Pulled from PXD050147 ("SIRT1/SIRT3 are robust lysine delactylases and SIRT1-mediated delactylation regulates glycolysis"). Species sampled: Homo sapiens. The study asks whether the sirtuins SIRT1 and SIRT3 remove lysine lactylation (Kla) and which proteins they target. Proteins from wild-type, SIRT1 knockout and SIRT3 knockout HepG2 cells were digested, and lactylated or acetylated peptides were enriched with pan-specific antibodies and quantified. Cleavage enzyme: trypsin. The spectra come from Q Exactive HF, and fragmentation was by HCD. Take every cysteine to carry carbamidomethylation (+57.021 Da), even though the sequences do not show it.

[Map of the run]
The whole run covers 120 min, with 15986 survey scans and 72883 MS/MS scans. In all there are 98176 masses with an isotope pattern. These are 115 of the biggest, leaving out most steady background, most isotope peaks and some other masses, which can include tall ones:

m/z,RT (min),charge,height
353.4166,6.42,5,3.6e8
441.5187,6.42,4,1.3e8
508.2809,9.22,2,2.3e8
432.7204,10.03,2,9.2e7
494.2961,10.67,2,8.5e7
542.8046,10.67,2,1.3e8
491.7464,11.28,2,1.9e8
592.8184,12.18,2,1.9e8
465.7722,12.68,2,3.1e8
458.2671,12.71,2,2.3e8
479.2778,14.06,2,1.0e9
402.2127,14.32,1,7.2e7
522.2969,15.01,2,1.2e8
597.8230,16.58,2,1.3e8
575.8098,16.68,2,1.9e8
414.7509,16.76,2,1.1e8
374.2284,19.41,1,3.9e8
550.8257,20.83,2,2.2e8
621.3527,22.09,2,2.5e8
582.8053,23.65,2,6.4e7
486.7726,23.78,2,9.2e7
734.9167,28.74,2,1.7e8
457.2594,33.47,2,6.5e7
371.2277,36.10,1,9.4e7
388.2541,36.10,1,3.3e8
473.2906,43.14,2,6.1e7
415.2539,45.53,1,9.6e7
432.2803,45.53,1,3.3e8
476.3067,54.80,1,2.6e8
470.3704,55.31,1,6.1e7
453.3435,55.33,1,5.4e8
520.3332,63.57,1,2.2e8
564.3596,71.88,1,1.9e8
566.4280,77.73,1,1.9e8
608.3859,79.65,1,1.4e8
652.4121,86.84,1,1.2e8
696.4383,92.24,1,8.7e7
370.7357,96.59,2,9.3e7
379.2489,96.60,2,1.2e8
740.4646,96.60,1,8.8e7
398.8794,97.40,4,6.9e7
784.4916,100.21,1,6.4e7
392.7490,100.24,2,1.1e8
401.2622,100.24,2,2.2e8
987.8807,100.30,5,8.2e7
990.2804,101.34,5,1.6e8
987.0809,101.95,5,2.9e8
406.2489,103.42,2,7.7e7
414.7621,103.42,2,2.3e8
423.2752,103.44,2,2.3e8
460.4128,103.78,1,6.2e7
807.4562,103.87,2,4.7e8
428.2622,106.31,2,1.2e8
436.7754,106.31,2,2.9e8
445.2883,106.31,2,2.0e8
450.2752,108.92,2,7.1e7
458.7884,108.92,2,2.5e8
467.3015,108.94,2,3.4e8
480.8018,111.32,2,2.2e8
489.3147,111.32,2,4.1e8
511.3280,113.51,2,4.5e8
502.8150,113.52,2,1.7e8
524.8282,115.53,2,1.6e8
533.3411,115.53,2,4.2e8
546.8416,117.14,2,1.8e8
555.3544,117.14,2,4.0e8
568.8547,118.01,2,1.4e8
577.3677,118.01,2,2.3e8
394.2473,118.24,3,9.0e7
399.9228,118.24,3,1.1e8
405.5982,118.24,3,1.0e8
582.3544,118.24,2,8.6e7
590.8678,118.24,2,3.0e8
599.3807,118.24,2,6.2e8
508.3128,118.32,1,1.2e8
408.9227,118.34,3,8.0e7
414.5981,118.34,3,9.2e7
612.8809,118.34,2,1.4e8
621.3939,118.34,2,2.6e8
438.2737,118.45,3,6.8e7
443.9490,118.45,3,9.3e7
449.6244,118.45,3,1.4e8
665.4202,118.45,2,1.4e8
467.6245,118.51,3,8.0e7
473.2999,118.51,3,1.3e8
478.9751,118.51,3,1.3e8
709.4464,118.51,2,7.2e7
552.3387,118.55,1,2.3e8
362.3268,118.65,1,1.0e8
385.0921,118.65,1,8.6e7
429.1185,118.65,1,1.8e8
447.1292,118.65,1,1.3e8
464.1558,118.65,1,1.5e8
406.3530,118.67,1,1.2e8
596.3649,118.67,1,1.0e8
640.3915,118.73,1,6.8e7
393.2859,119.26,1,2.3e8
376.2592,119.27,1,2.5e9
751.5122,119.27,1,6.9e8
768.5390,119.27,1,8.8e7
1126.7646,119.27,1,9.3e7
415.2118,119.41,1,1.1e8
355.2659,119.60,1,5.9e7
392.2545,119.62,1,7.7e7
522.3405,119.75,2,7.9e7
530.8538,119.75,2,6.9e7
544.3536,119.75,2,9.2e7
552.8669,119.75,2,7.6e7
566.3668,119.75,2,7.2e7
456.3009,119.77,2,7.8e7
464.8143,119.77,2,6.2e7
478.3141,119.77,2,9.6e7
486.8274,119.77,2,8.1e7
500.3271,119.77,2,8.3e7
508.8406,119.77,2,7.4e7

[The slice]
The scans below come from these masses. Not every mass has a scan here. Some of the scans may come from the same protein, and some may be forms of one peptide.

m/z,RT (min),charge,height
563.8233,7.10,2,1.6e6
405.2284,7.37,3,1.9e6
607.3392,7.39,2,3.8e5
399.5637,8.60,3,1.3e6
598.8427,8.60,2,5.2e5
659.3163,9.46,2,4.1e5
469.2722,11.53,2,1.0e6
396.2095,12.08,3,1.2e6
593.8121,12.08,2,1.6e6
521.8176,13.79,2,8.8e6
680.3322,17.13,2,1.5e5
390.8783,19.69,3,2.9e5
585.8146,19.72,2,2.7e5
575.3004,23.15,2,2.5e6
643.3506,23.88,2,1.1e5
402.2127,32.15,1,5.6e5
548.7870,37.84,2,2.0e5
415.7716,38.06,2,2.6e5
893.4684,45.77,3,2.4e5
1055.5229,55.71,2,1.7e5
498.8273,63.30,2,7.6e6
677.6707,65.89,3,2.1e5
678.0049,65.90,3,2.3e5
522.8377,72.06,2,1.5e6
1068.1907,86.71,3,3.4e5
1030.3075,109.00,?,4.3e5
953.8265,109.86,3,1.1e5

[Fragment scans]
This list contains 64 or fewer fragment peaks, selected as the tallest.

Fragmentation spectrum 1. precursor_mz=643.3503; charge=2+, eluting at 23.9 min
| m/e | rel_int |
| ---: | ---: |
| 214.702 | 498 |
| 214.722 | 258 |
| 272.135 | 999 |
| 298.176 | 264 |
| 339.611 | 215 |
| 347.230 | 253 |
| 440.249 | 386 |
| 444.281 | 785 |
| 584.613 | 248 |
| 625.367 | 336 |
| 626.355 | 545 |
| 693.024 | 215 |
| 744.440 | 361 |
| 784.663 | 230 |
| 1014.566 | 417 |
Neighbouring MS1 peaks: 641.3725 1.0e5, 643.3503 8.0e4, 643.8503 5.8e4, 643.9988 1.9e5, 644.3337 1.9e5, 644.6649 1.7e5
Peptide matches:
1. RDPPFQTPK[Lactyl]K: very low
2. RDPPFQTPKK[Lactyl]: very low
From: Proline-rich protein 12 (PRR12, Q9ULL5), if the peptide is right
Peak labels for the first candidate:
b2 272.135
internal PK[Lactyl] 298.176
y2 347.230
y3 444.281
y8 1014.566

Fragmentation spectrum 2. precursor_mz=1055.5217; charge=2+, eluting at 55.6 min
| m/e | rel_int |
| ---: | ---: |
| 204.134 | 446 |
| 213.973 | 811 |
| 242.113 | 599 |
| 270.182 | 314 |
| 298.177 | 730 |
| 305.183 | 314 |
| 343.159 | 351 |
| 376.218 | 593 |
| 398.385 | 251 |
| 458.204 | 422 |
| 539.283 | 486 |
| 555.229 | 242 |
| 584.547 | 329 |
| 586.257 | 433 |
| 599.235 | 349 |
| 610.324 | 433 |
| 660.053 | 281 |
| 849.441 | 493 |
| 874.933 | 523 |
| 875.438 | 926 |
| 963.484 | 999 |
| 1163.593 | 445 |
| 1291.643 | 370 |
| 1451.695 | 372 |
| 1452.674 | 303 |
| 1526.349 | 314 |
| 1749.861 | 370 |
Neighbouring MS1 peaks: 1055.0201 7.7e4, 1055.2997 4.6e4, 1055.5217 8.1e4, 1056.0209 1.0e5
Peptide matches:
1. STATPK[Lactyl]CQSLGGPAAAYATGK as its M+1 isotope: fairly high
From: Proline-rich protein 12 (PRR12, Q9ULL5)
Peak labels:
y2 204.134
b3-H2O 242.113
internal PK[Lactyl]-CO 270.182
internal PK[Lactyl] 298.177
y3 305.183
b4-H2O 343.159
y4 376.218
internal PK[Lactyl]C 458.204
y5 539.283
y6 610.324
y9 849.441
y17++ 874.933
y17++ isotope 875.438
y11 963.484
y13 1163.593
y14 1291.643
y15 1451.695

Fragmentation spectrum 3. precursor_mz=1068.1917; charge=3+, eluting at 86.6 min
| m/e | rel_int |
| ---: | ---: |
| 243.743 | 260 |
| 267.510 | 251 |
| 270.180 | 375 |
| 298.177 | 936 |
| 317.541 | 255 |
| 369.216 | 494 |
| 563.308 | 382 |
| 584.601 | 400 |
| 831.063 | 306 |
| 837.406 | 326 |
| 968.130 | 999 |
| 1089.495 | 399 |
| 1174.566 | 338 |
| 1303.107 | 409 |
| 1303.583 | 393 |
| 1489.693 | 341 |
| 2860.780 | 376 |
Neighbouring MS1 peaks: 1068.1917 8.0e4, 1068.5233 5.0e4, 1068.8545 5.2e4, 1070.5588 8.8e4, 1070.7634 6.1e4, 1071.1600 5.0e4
Peptide matches:
1. LSVPK[Lactyl]AGEGLGTSSGDAISGTDHNSLDSSLTR as its M+1 isotope: low
From: Proline-rich protein 12 (PRR12, Q9ULL5), if the peptide is right
Peak labels:
internal PK[Lactyl]A 369.216
y5 563.308
y16++ 837.406
y29+++ 968.130
y22++ 1089.495
y24++ 1174.566
y27++ 1303.107
y14 1489.693

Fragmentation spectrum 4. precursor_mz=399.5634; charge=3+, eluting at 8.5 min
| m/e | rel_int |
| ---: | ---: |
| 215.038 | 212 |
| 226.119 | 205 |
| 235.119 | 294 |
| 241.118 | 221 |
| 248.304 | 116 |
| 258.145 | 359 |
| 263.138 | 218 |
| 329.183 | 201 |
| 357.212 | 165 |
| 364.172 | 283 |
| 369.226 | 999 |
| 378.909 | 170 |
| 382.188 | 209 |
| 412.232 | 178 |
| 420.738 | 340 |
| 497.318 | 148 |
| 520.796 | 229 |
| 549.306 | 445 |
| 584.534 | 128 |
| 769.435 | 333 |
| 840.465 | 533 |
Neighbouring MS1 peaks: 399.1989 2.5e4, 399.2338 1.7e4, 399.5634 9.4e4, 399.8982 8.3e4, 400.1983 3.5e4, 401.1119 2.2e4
Peptide matches:
1. VGK[Lactyl]AGTNKPPR: fairly high
From: Zinc finger CCCH-type with G patch domain-containing protein (ZGPAT, Q8N5A5)
Peak labels:
internal GK[Lactyl] 258.145
internal GK[Lactyl]A 329.183
b3 357.212
y3 369.226
y8++ 420.738
y4 497.318
y9++ 520.796
y10++ 549.306
y7 769.435
y8 840.465

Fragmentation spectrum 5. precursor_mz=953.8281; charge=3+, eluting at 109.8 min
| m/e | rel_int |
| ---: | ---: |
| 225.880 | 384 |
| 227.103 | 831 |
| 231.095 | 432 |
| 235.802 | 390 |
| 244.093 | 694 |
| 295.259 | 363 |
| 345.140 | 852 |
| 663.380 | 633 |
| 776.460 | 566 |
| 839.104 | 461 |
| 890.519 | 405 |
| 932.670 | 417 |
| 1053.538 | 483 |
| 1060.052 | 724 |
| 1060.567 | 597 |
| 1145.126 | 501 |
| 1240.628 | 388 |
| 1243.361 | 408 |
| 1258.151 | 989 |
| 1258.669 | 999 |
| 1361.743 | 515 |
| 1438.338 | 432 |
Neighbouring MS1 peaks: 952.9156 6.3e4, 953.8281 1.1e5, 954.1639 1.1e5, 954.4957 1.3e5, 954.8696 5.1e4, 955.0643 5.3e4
Peptide matches:
1. GGETPEGLATSVVHYGAGAK[Lactyl]ELGAFLQK: very low
From: Proline-rich protein 12 (PRR12, Q9ULL5), if the peptide is right
Peak labels:
internal PE 227.103
internal ET 231.095
b3 244.093
b4 345.140
y6 663.380
y7 776.460
y20++ 1060.052
y22++ 1145.126
y24++ 1258.151
y13 1361.743

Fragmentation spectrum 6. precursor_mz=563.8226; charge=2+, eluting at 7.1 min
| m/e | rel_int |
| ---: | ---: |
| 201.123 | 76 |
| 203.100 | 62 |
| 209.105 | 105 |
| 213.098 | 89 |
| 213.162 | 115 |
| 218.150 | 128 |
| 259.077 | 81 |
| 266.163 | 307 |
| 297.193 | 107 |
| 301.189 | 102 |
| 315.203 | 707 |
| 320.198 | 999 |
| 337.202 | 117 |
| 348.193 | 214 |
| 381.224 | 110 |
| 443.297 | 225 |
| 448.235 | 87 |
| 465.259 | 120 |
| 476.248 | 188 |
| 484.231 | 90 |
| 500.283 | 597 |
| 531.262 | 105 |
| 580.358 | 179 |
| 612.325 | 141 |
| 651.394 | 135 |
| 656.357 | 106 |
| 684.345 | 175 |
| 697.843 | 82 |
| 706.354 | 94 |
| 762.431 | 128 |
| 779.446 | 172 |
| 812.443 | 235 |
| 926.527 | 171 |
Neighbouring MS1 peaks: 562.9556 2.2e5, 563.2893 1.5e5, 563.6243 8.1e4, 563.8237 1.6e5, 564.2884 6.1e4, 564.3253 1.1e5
Peptide matches:
1. K[Lactyl]FQAHKPAK: medium
From: Leydig cell tumor 10 kDa protein homolog (C19orf53, Q9UNZ5), if the peptide is right
Peak labels:
y2-NH3 201.123
internal AH 209.105
y2 218.150
internal HK 266.163
y3-H2O 297.193
y3 315.203
a2 320.198
b2 348.193
y4 443.297
internal QAHK 465.259
b3 476.248
internal FQAH 484.231
y5 580.358
y6 651.394
a5 656.357
b5 684.345
y7-NH3 762.431
y7 779.446
b6 812.443
y8 926.527

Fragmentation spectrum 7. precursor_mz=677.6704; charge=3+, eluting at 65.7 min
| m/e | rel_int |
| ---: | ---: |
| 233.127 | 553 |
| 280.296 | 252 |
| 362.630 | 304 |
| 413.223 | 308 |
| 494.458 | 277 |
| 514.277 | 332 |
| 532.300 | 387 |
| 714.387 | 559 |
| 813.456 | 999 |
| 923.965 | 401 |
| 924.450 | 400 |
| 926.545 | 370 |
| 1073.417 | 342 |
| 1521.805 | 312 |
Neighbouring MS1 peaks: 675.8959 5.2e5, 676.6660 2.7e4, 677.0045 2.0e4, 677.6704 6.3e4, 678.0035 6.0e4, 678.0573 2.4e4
Peptide matches:
1. SPYQEFTDHLVK[Lactyl]THTR: low
From: Small ribosomal subunit protein uS5 (RPS2, P15880), if the peptide is right
Peak labels:
y3 413.223
y4 514.277
y8++ 532.300
y5 714.387
y6 813.456
y14++ 923.965
y7 926.545

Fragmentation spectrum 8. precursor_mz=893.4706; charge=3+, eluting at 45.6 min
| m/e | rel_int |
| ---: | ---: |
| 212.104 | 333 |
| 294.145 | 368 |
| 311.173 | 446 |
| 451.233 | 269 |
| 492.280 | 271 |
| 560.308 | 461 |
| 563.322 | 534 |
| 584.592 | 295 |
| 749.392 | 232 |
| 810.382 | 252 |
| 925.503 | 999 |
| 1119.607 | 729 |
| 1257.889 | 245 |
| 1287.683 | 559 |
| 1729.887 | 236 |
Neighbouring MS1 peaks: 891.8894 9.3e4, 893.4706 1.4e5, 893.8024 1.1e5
Peptide matches:
1. NPVSAGGSSAPPPK[Lactyl]APAPPPKPETPEK as its M+1 isotope: low
From: Proline-rich protein 12 (PRR12, Q9ULL5), if the peptide is right
Peak labels:
b2 212.104
b3-NH3 294.145
b3 311.173
b5-H2O 451.233
internal PPPK[Lactyl] 492.280
y10++ 560.308
internal PPPK[Lactyl]A 563.322
b10-H2O 810.382
y8 925.503
y10 1119.607

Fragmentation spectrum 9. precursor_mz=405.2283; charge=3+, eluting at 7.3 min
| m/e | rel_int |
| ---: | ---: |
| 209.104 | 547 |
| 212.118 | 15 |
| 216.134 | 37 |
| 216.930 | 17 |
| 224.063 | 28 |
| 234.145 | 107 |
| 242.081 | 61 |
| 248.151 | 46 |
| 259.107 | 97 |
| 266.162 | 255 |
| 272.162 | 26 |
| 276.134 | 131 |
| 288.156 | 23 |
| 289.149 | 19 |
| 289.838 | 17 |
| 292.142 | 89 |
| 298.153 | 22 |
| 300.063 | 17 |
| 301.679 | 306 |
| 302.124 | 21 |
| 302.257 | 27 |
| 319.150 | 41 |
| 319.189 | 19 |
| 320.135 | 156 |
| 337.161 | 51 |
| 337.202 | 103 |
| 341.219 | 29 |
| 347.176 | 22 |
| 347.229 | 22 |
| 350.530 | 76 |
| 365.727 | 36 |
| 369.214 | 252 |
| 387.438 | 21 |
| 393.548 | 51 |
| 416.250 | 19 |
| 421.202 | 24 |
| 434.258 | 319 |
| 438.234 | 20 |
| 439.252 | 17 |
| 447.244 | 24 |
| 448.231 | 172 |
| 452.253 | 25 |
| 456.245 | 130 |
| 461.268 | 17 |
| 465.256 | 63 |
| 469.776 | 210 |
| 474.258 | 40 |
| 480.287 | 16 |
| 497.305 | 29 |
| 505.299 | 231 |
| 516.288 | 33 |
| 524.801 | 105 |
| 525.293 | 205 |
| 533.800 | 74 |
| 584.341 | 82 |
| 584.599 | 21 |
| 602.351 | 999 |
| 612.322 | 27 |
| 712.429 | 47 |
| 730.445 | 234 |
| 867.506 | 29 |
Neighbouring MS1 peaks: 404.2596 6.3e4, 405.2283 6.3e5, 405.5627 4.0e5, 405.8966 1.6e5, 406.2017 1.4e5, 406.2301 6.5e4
Peptide matches:
1. FQAHKPAK[Lactyl]SK: medium
From: Leydig cell tumor 10 kDa protein homolog (C19orf53, Q9UNZ5), if the peptide is right
Peak labels:
internal AH 209.104
y2-H2O 216.134
y2 234.145
b2-NH3 259.107
internal HK 266.162
internal AK[Lactyl] 272.162
b2 276.134
internal K[Lactyl]S 288.156
y7+++ 289.838
b5-NH3++ 298.153
y5++ 301.679
internal QAH 337.161
y6++ 365.727
internal PAK[Lactyl] 369.214
y3-H2O 416.250
y3 434.258
internal PAK[Lactyl]S 456.245
internal QAHK 465.256
y8++ 469.776
internal KPAK[Lactyl] 497.305
y4 505.299
y9-H2O++ 524.801
y9-NH3++ 525.293
y9++ 533.800
y5-H2O 584.341
y5 602.351
b5 612.322
y6-H2O 712.429
y6 730.445
y7 867.506

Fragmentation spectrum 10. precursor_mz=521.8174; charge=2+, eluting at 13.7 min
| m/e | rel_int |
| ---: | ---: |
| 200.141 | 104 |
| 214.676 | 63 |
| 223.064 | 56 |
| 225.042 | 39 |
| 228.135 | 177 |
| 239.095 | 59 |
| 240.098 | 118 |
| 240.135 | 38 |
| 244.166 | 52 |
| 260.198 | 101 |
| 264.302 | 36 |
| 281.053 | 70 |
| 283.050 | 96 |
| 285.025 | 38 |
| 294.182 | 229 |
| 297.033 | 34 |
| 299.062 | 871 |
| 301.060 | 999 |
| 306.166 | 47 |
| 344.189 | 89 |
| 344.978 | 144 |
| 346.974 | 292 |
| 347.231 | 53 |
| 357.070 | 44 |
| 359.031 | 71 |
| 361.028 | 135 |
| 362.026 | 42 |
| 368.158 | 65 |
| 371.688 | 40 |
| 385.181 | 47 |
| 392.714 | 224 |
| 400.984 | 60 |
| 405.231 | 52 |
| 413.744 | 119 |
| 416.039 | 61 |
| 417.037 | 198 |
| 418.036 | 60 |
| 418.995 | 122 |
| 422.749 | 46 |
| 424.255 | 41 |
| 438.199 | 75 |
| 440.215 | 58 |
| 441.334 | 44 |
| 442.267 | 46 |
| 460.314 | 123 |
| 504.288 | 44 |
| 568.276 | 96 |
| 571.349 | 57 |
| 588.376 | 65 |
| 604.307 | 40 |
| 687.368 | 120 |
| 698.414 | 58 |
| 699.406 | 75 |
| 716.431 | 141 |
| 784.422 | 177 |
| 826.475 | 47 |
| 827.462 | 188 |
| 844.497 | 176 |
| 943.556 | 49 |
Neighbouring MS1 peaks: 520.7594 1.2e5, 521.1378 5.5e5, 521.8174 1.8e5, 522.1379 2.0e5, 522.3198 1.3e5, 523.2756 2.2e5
Peptide matches:
1. VVQQQK[Lactyl]LK: low
From: Leydig cell tumor 10 kDa protein homolog (C19orf53, Q9UNZ5), if the peptide is right
Peak labels:
y2 260.198
y6++ 422.749
y3 460.314
y4-NH3 571.349
y4 588.376
y5-NH3 699.406
y5 716.431
y6-NH3 827.462
y6 844.497
y7 943.556

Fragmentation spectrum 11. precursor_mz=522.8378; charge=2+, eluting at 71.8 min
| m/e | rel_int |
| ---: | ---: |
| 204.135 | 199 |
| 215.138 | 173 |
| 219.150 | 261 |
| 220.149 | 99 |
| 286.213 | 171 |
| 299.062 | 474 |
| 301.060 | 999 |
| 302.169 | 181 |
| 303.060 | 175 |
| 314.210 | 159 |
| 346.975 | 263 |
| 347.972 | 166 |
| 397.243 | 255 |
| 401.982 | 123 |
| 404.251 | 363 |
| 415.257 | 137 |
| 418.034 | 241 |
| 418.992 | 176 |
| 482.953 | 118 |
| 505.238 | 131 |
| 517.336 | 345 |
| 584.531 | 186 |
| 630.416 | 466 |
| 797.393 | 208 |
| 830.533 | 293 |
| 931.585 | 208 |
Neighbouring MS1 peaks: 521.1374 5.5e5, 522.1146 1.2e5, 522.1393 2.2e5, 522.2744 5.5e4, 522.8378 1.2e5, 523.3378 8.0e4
Peptide matches:
1. ITK[Lactyl]IISLGK: medium
From: Actin filament-associated protein 1 (AFAP1, Q8N556), if the peptide is right
Peak labels:
y2 204.135
b2 215.138
internal IIS 314.210
b3-H2O 397.243
y4 404.251
b3 415.257
y5 517.336
y6 630.416
y7 830.533
y8 931.585

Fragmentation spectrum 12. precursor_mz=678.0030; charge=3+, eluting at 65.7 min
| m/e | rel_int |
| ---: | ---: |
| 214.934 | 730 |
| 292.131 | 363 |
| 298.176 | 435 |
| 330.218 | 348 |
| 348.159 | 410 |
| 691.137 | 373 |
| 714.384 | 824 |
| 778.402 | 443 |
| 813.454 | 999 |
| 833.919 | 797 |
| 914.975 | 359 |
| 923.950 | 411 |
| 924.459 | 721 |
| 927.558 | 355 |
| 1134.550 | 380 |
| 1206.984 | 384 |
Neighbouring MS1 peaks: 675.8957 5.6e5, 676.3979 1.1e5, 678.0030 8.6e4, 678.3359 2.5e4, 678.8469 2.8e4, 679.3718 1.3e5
Peptide matches:
1. SPYQEFTDHLVK[Lactyl]THTR as its M+1 isotope: low
From: Small ribosomal subunit protein uS5 (RPS2, P15880), if the peptide is right
Peak labels:
b3 348.159
y5 714.384
y12++ 778.402
y6 813.454
y13-NH3++ 833.919
y14++ 923.950
y14++ isotope 924.459

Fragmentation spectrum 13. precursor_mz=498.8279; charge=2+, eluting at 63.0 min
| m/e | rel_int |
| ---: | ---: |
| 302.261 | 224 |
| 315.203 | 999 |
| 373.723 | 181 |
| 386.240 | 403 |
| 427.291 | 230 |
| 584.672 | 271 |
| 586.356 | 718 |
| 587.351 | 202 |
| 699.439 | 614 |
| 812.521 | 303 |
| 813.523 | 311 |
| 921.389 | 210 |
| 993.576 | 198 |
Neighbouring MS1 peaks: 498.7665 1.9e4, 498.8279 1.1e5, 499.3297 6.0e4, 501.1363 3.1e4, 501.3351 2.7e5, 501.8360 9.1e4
Peptide matches:
1. LALLK[Lactyl]APAK: medium
From: Leydig cell tumor 10 kDa protein homolog (C19orf53, Q9UNZ5), if the peptide is right
Peak labels:
y3 315.203
y4 386.240
internal LLK[Lactyl] 427.291
y5 586.356
y6 699.439
y7 812.521
y7 isotope 813.523

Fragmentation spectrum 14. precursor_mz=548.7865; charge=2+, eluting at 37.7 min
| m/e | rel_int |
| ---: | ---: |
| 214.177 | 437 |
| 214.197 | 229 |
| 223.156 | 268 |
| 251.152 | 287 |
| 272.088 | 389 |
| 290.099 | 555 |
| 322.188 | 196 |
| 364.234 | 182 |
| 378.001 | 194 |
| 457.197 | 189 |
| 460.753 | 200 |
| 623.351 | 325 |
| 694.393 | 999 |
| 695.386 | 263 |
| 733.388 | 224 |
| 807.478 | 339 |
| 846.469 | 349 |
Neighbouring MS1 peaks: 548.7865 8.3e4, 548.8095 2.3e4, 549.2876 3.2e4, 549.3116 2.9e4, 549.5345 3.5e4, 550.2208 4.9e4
Peptide matches:
1. SSDIAK[Lactyl]TFR: fairly high
From: Plastin-3 (PLS3, P13797)
Peak labels:
b3-H2O 272.088
b3 290.099
y2 322.188
y4 623.351
y5 694.393
y6 807.478

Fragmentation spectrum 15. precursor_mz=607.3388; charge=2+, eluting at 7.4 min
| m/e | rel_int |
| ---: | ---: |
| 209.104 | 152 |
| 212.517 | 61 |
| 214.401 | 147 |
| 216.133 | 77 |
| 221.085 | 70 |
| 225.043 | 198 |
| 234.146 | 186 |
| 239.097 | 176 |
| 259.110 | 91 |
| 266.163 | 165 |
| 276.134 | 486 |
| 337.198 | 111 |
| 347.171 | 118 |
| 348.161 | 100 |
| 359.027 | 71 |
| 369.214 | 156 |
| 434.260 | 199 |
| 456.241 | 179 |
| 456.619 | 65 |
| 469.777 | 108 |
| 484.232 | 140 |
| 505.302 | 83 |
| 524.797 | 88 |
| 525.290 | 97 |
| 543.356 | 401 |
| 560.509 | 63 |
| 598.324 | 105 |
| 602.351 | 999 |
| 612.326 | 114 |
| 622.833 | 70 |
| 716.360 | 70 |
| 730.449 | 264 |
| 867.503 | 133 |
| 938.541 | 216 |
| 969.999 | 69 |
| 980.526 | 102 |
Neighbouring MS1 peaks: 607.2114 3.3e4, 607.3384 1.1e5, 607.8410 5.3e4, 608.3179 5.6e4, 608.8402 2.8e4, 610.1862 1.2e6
Peptide matches:
1. FQAHKPAK[Lactyl]SK: medium
From: Leydig cell tumor 10 kDa protein homolog (C19orf53, Q9UNZ5), if the peptide is right
Peak labels:
internal AH 209.104
y2-H2O 216.133
y2 234.146
b2-NH3 259.110
internal HK 266.163
b2 276.134
internal AHK 337.198
b3 347.171
internal PAK[Lactyl] 369.214
y3 434.260
y8++ 469.777
b4 484.232
y4 505.302
y9-H2O++ 524.797
y5 602.351
b5 612.326
y6 730.449
y7 867.503
y8 938.541
b8 980.526

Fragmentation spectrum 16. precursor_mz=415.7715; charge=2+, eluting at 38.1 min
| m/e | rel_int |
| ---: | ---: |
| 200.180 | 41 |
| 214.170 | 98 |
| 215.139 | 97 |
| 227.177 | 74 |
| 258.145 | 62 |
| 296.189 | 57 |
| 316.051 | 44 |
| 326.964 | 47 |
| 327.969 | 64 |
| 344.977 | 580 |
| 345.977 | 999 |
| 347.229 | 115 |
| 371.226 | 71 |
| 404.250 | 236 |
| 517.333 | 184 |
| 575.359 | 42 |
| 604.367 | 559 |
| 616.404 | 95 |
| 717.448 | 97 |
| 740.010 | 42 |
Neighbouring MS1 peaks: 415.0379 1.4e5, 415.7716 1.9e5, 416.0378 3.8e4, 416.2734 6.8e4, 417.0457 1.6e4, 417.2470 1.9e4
Peptide matches:
1. IISLGK[Lactyl]K: low
2. LLSLKEK: very low
From: Actin filament-associated protein 1 (AFAP1, Q8N556) (or a close relative), if the peptide is right
Peak labels for the first candidate:
b2 227.177
internal SLG 258.145
y2 347.229
internal LGK[Lactyl] 371.226
y3 404.250
y4 517.333
y5 604.367
y6 717.448

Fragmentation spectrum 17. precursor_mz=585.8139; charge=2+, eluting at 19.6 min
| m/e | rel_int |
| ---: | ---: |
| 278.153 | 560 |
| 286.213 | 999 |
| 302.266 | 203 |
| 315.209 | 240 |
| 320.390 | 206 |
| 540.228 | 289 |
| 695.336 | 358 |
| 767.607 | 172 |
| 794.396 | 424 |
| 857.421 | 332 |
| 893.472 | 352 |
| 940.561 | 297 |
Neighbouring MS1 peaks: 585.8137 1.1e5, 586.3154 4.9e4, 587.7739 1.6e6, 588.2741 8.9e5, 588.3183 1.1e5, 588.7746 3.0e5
Peptide matches:
1. K[Lactyl]IEHDVVMK: fairly high
From: Leydig cell tumor 10 kDa protein homolog (C19orf53, Q9UNZ5)
Peak labels:
y2 278.153
a2 286.213
b5 695.336
y7 857.421
b7 893.472

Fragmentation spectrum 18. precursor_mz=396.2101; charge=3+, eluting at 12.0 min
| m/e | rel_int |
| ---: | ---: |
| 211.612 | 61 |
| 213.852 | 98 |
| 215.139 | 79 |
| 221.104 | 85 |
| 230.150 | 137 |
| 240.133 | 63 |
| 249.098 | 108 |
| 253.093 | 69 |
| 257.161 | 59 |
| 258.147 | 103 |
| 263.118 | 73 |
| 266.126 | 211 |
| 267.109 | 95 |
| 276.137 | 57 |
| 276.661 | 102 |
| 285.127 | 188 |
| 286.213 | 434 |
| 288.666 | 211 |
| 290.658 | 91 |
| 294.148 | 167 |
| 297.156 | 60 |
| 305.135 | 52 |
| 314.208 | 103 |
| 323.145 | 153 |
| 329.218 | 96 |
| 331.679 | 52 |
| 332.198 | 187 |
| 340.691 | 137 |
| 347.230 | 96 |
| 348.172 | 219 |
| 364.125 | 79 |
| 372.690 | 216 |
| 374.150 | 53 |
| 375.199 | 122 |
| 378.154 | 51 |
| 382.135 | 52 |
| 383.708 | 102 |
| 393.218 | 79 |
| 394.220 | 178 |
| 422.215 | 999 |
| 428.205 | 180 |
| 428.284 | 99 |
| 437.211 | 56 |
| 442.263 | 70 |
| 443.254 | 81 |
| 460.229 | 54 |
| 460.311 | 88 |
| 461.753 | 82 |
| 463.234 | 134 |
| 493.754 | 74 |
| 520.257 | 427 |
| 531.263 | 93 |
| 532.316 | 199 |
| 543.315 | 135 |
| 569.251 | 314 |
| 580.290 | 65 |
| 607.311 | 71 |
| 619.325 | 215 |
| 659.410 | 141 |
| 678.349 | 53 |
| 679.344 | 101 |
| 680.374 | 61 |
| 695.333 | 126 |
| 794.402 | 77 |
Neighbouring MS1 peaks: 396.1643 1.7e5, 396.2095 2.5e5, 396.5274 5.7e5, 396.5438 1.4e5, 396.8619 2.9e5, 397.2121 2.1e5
Peptide matches:
1. K[Lactyl]IEHDVVM[Oxidation]K: medium
From: Leydig cell tumor 10 kDa protein homolog (C19orf53, Q9UNZ5), if the peptide is right
Peak labels:
y2-CH4SO 230.150
y2-H2O 276.137
a2 286.213
b4++ 290.658
y2 294.148
b2 314.208
y3-CH4SO 329.218
y6-CH4SO++ 340.691
b5++ 348.172
internal EHD-H2O 364.125
y6++ 372.690
internal EHD 382.135
y3 393.218
y7-H2O++ 428.205
y4-CH4SO 428.284
y7++ 437.211
b3 443.254
y8-CH4SO++ 461.753
y8++ 493.754
y5-CH4SO 543.315
y5 607.311
y6-CH4SO 680.374
b5 695.333
b6 794.402

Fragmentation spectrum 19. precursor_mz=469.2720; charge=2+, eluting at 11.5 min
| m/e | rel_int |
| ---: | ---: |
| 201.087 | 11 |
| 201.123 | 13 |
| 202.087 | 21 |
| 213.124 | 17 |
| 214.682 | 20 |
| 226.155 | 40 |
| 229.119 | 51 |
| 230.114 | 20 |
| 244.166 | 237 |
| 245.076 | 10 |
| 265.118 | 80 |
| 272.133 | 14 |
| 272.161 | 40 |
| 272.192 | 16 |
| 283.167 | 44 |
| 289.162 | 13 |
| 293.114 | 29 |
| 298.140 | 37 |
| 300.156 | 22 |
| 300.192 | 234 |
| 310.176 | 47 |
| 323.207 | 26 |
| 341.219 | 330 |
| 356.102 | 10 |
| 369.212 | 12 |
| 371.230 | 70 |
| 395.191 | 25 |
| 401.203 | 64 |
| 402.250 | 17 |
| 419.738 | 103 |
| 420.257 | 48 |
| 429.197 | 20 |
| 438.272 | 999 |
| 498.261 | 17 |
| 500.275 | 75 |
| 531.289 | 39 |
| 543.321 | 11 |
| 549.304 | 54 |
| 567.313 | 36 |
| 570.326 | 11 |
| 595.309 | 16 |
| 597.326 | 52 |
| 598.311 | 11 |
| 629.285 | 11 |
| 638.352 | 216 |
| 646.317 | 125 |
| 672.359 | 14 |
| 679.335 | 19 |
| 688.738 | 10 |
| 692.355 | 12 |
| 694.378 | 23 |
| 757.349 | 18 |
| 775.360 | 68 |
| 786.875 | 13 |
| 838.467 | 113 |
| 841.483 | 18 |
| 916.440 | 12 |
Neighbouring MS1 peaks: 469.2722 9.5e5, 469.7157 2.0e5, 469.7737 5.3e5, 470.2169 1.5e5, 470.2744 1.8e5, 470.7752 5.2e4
Peptide matches:
1. VK[Lactyl]AEPPPK: medium
From: Proline-rich protein 12 (PRR12, Q9ULL5) (or a close relative), if the peptide is right
Peak labels:
internal AE 201.087
y2-H2O 226.155
y2 244.166
internal K[Lactyl]A 272.161
b2-NH3 283.167
internal AEP 298.140
b2 300.192
y3-H2O 323.207
y3 341.219
b3 371.230
internal AEPP 395.191
internal K[Lactyl]AE 401.203
y7++ 419.738
y4 438.272
b4 500.275
y5-H2O 549.304
y5 567.313
b5 597.326
y6 638.352
b6 694.378
y7 838.467

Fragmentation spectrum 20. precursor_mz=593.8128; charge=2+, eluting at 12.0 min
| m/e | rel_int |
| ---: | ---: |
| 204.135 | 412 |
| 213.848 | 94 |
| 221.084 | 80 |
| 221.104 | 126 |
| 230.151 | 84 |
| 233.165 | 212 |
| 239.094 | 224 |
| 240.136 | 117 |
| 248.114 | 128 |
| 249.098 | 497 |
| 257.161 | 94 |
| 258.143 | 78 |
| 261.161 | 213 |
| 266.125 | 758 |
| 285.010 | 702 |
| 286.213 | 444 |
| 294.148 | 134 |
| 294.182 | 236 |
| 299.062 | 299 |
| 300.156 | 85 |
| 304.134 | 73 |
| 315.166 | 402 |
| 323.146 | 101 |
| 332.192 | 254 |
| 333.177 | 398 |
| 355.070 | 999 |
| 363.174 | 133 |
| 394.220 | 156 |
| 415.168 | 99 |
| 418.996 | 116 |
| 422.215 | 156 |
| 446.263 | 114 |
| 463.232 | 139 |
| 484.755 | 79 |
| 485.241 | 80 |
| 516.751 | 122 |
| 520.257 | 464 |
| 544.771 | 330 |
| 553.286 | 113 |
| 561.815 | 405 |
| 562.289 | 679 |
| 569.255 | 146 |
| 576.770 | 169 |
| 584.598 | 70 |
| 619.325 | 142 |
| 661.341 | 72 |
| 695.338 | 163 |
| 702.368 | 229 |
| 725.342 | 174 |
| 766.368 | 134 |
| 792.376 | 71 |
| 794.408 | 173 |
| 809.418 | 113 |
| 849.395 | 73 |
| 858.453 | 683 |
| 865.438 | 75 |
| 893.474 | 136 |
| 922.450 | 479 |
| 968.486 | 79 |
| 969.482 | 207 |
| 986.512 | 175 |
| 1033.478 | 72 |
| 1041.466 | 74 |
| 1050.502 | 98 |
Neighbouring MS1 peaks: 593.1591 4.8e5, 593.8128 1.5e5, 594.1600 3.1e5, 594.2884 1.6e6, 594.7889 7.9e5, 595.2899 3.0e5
Peptide matches:
1. K[Lactyl]IEHDVVM[Oxidation]K: low
From: Leydig cell tumor 10 kDa protein homolog (C19orf53, Q9UNZ5), if the peptide is right
Peak labels:
y2-CH4SO 230.151
a2 286.213
y2 294.148
y8-NH3++ 485.241
precursor-CH4SO++ 561.815
b5 695.338
b6 794.408
y7-CH4SO 809.418
b7 893.474
y8-H2O 968.486
y8-NH3 969.482

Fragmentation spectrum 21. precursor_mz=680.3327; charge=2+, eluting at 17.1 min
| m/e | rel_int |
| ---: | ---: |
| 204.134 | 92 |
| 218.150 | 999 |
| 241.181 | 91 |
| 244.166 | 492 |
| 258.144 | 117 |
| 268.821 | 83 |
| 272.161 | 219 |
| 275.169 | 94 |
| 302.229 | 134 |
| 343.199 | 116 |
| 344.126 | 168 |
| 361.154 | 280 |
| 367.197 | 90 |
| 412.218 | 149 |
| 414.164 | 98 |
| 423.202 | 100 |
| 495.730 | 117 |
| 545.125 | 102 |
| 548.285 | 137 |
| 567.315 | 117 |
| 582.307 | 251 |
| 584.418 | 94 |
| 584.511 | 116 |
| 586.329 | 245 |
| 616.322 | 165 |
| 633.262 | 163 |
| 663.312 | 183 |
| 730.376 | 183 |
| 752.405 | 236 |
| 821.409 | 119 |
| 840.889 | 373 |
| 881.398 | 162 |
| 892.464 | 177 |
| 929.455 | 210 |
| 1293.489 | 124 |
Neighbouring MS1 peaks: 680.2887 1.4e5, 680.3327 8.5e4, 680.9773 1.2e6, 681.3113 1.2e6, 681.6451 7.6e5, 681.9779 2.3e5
Peptide matches:
1. TGSNAAQYK[Lactyl]YGK: low
From: Actin filament-associated protein 1 (AFAP1, Q8N556), if the peptide is right
Peak labels:
y2 204.134
y3 367.197
b5-NH3 414.164
y4 567.315
y5 730.376

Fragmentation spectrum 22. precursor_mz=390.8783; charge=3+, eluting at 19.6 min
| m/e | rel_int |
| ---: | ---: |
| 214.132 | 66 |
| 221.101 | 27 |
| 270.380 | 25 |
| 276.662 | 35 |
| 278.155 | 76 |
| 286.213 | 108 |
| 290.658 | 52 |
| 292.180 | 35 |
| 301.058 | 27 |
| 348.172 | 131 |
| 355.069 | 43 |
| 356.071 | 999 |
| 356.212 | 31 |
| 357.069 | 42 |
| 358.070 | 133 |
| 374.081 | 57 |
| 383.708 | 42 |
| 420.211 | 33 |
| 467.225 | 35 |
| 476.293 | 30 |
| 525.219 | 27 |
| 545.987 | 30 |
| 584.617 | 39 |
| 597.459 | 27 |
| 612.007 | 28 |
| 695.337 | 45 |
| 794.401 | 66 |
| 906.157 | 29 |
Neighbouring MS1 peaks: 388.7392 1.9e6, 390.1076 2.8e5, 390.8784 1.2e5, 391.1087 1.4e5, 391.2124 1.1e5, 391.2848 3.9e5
Peptide matches:
1. K[Lactyl]IEHDVVMK: medium
From: Leydig cell tumor 10 kDa protein homolog (C19orf53, Q9UNZ5), if the peptide is right
Peak labels:
y2 278.155
a2 286.213
b4++ 290.658
b5++ 348.172
y7-H2O++ 420.211
y4 476.293
b5 695.337
b6 794.401

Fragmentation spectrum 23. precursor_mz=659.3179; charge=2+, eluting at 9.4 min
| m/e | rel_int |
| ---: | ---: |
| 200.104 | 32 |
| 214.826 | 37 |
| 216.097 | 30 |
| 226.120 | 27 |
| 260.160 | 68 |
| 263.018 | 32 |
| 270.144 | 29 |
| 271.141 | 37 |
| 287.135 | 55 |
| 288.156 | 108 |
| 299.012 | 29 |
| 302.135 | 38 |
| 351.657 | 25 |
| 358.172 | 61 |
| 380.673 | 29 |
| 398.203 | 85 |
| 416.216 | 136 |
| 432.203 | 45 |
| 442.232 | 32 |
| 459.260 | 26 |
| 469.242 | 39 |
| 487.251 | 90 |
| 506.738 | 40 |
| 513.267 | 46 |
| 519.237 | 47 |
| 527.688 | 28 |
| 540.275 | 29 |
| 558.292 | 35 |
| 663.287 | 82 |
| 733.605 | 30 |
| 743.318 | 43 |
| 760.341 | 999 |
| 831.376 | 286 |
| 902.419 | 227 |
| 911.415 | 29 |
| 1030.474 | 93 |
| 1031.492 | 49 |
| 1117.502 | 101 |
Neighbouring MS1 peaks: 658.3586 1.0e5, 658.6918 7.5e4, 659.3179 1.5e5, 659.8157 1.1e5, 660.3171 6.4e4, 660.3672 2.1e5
Peptide matches:
1. K[Lactyl]SQAAPGSSPCR: medium
From: Actin filament-associated protein 1 (AFAP1, Q8N556), if the peptide is right
Peak labels:
internal QA 200.104
internal SQ 216.097
internal APG 226.120
a2 260.160
b2-H2O 270.144
internal QAA 271.141
internal SQA 287.135
b2 288.156
internal SQAA 358.172
y7++ 380.673
b3-H2O 398.203
b3 416.216
y3 432.203
a4 459.260
b4-H2O 469.242
b4 487.251
y10-H2O++ 506.738
y4 519.237
b5-H2O 540.275
b5 558.292
y6 663.287
y7-NH3 743.318
y7 760.341
y8 831.376
y9 902.419
y10 1030.474
y11 1117.502

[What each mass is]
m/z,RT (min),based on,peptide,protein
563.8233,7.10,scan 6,K[Lactyl]FQAHKPAK (uncertain),"C19orf53, if the peptide is right"
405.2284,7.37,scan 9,FQAHKPAK[Lactyl]SK (uncertain),"C19orf53, if the peptide is right"
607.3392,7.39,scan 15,FQAHKPAK[Lactyl]SK (uncertain),"C19orf53, if the peptide is right"
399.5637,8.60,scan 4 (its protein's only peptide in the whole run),VGK[Lactyl]AGTNKPPR,ZGPAT (rests on one peptide)
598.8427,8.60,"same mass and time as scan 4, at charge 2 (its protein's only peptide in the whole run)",VGK[Lactyl]AGTNKPPR,ZGPAT (rests on one peptide)
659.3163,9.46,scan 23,K[Lactyl]SQAAPGSSPCR (uncertain),"AFAP1, if the peptide is right"
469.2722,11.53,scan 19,VK[Lactyl]AEPPPK (uncertain),"PRR12 (or a close relative), if the peptide is right"
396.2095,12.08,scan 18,K[Lactyl]IEHDVVM[Oxidation]K (uncertain),"C19orf53, if the peptide is right"
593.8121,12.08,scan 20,K[Lactyl]IEHDVVM[Oxidation]K (only a guess),"C19orf53, if the peptide is right"
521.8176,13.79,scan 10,VVQQQK[Lactyl]LK (only a guess),"C19orf53, if the peptide is right"
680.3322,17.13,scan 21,TGSNAAQYK[Lactyl]YGK (only a guess),"AFAP1, if the peptide is right"
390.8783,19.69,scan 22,K[Lactyl]IEHDVVMK (uncertain),"C19orf53, if the peptide is right"
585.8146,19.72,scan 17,K[Lactyl]IEHDVVMK,C19orf53
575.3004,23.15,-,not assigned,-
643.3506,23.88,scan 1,RDPPFQTPK[Lactyl]K (only a guess),"PRR12, if the peptide is right"
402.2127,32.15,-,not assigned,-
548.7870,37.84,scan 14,SSDIAK[Lactyl]TFR,PLS3
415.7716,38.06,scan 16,IISLGK[Lactyl]K (uncertain),"AFAP1 (or a close relative), if the peptide is right"
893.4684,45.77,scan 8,NPVSAGGSSAPPPK[Lactyl]APAPPPKPETPEK as its M+1 isotope (only a guess),"PRR12, if the peptide is right"
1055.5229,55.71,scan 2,STATPK[Lactyl]CQSLGGPAAAYATGK as its M+1 isotope,PRR12
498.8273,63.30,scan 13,LALLK[Lactyl]APAK (uncertain),"C19orf53, if the peptide is right"
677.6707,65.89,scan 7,SPYQEFTDHLVK[Lactyl]THTR (only a guess),"RPS2, if the peptide is right"
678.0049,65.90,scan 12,SPYQEFTDHLVK[Lactyl]THTR as its M+1 isotope (only a guess),"RPS2, if the peptide is right"
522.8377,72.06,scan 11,ITK[Lactyl]IISLGK (uncertain),"AFAP1, if the peptide is right"
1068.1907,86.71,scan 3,LSVPK[Lactyl]AGEGLGTSSGDAISGTDHNSLDSSLTR as its M+1 isotope (only a guess),"PRR12, if the peptide is right"
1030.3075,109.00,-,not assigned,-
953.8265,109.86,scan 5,GGETPEGLATSVVHYGAGAK[Lactyl]ELGAFLQK (only a guess),"PRR12, if the peptide is right"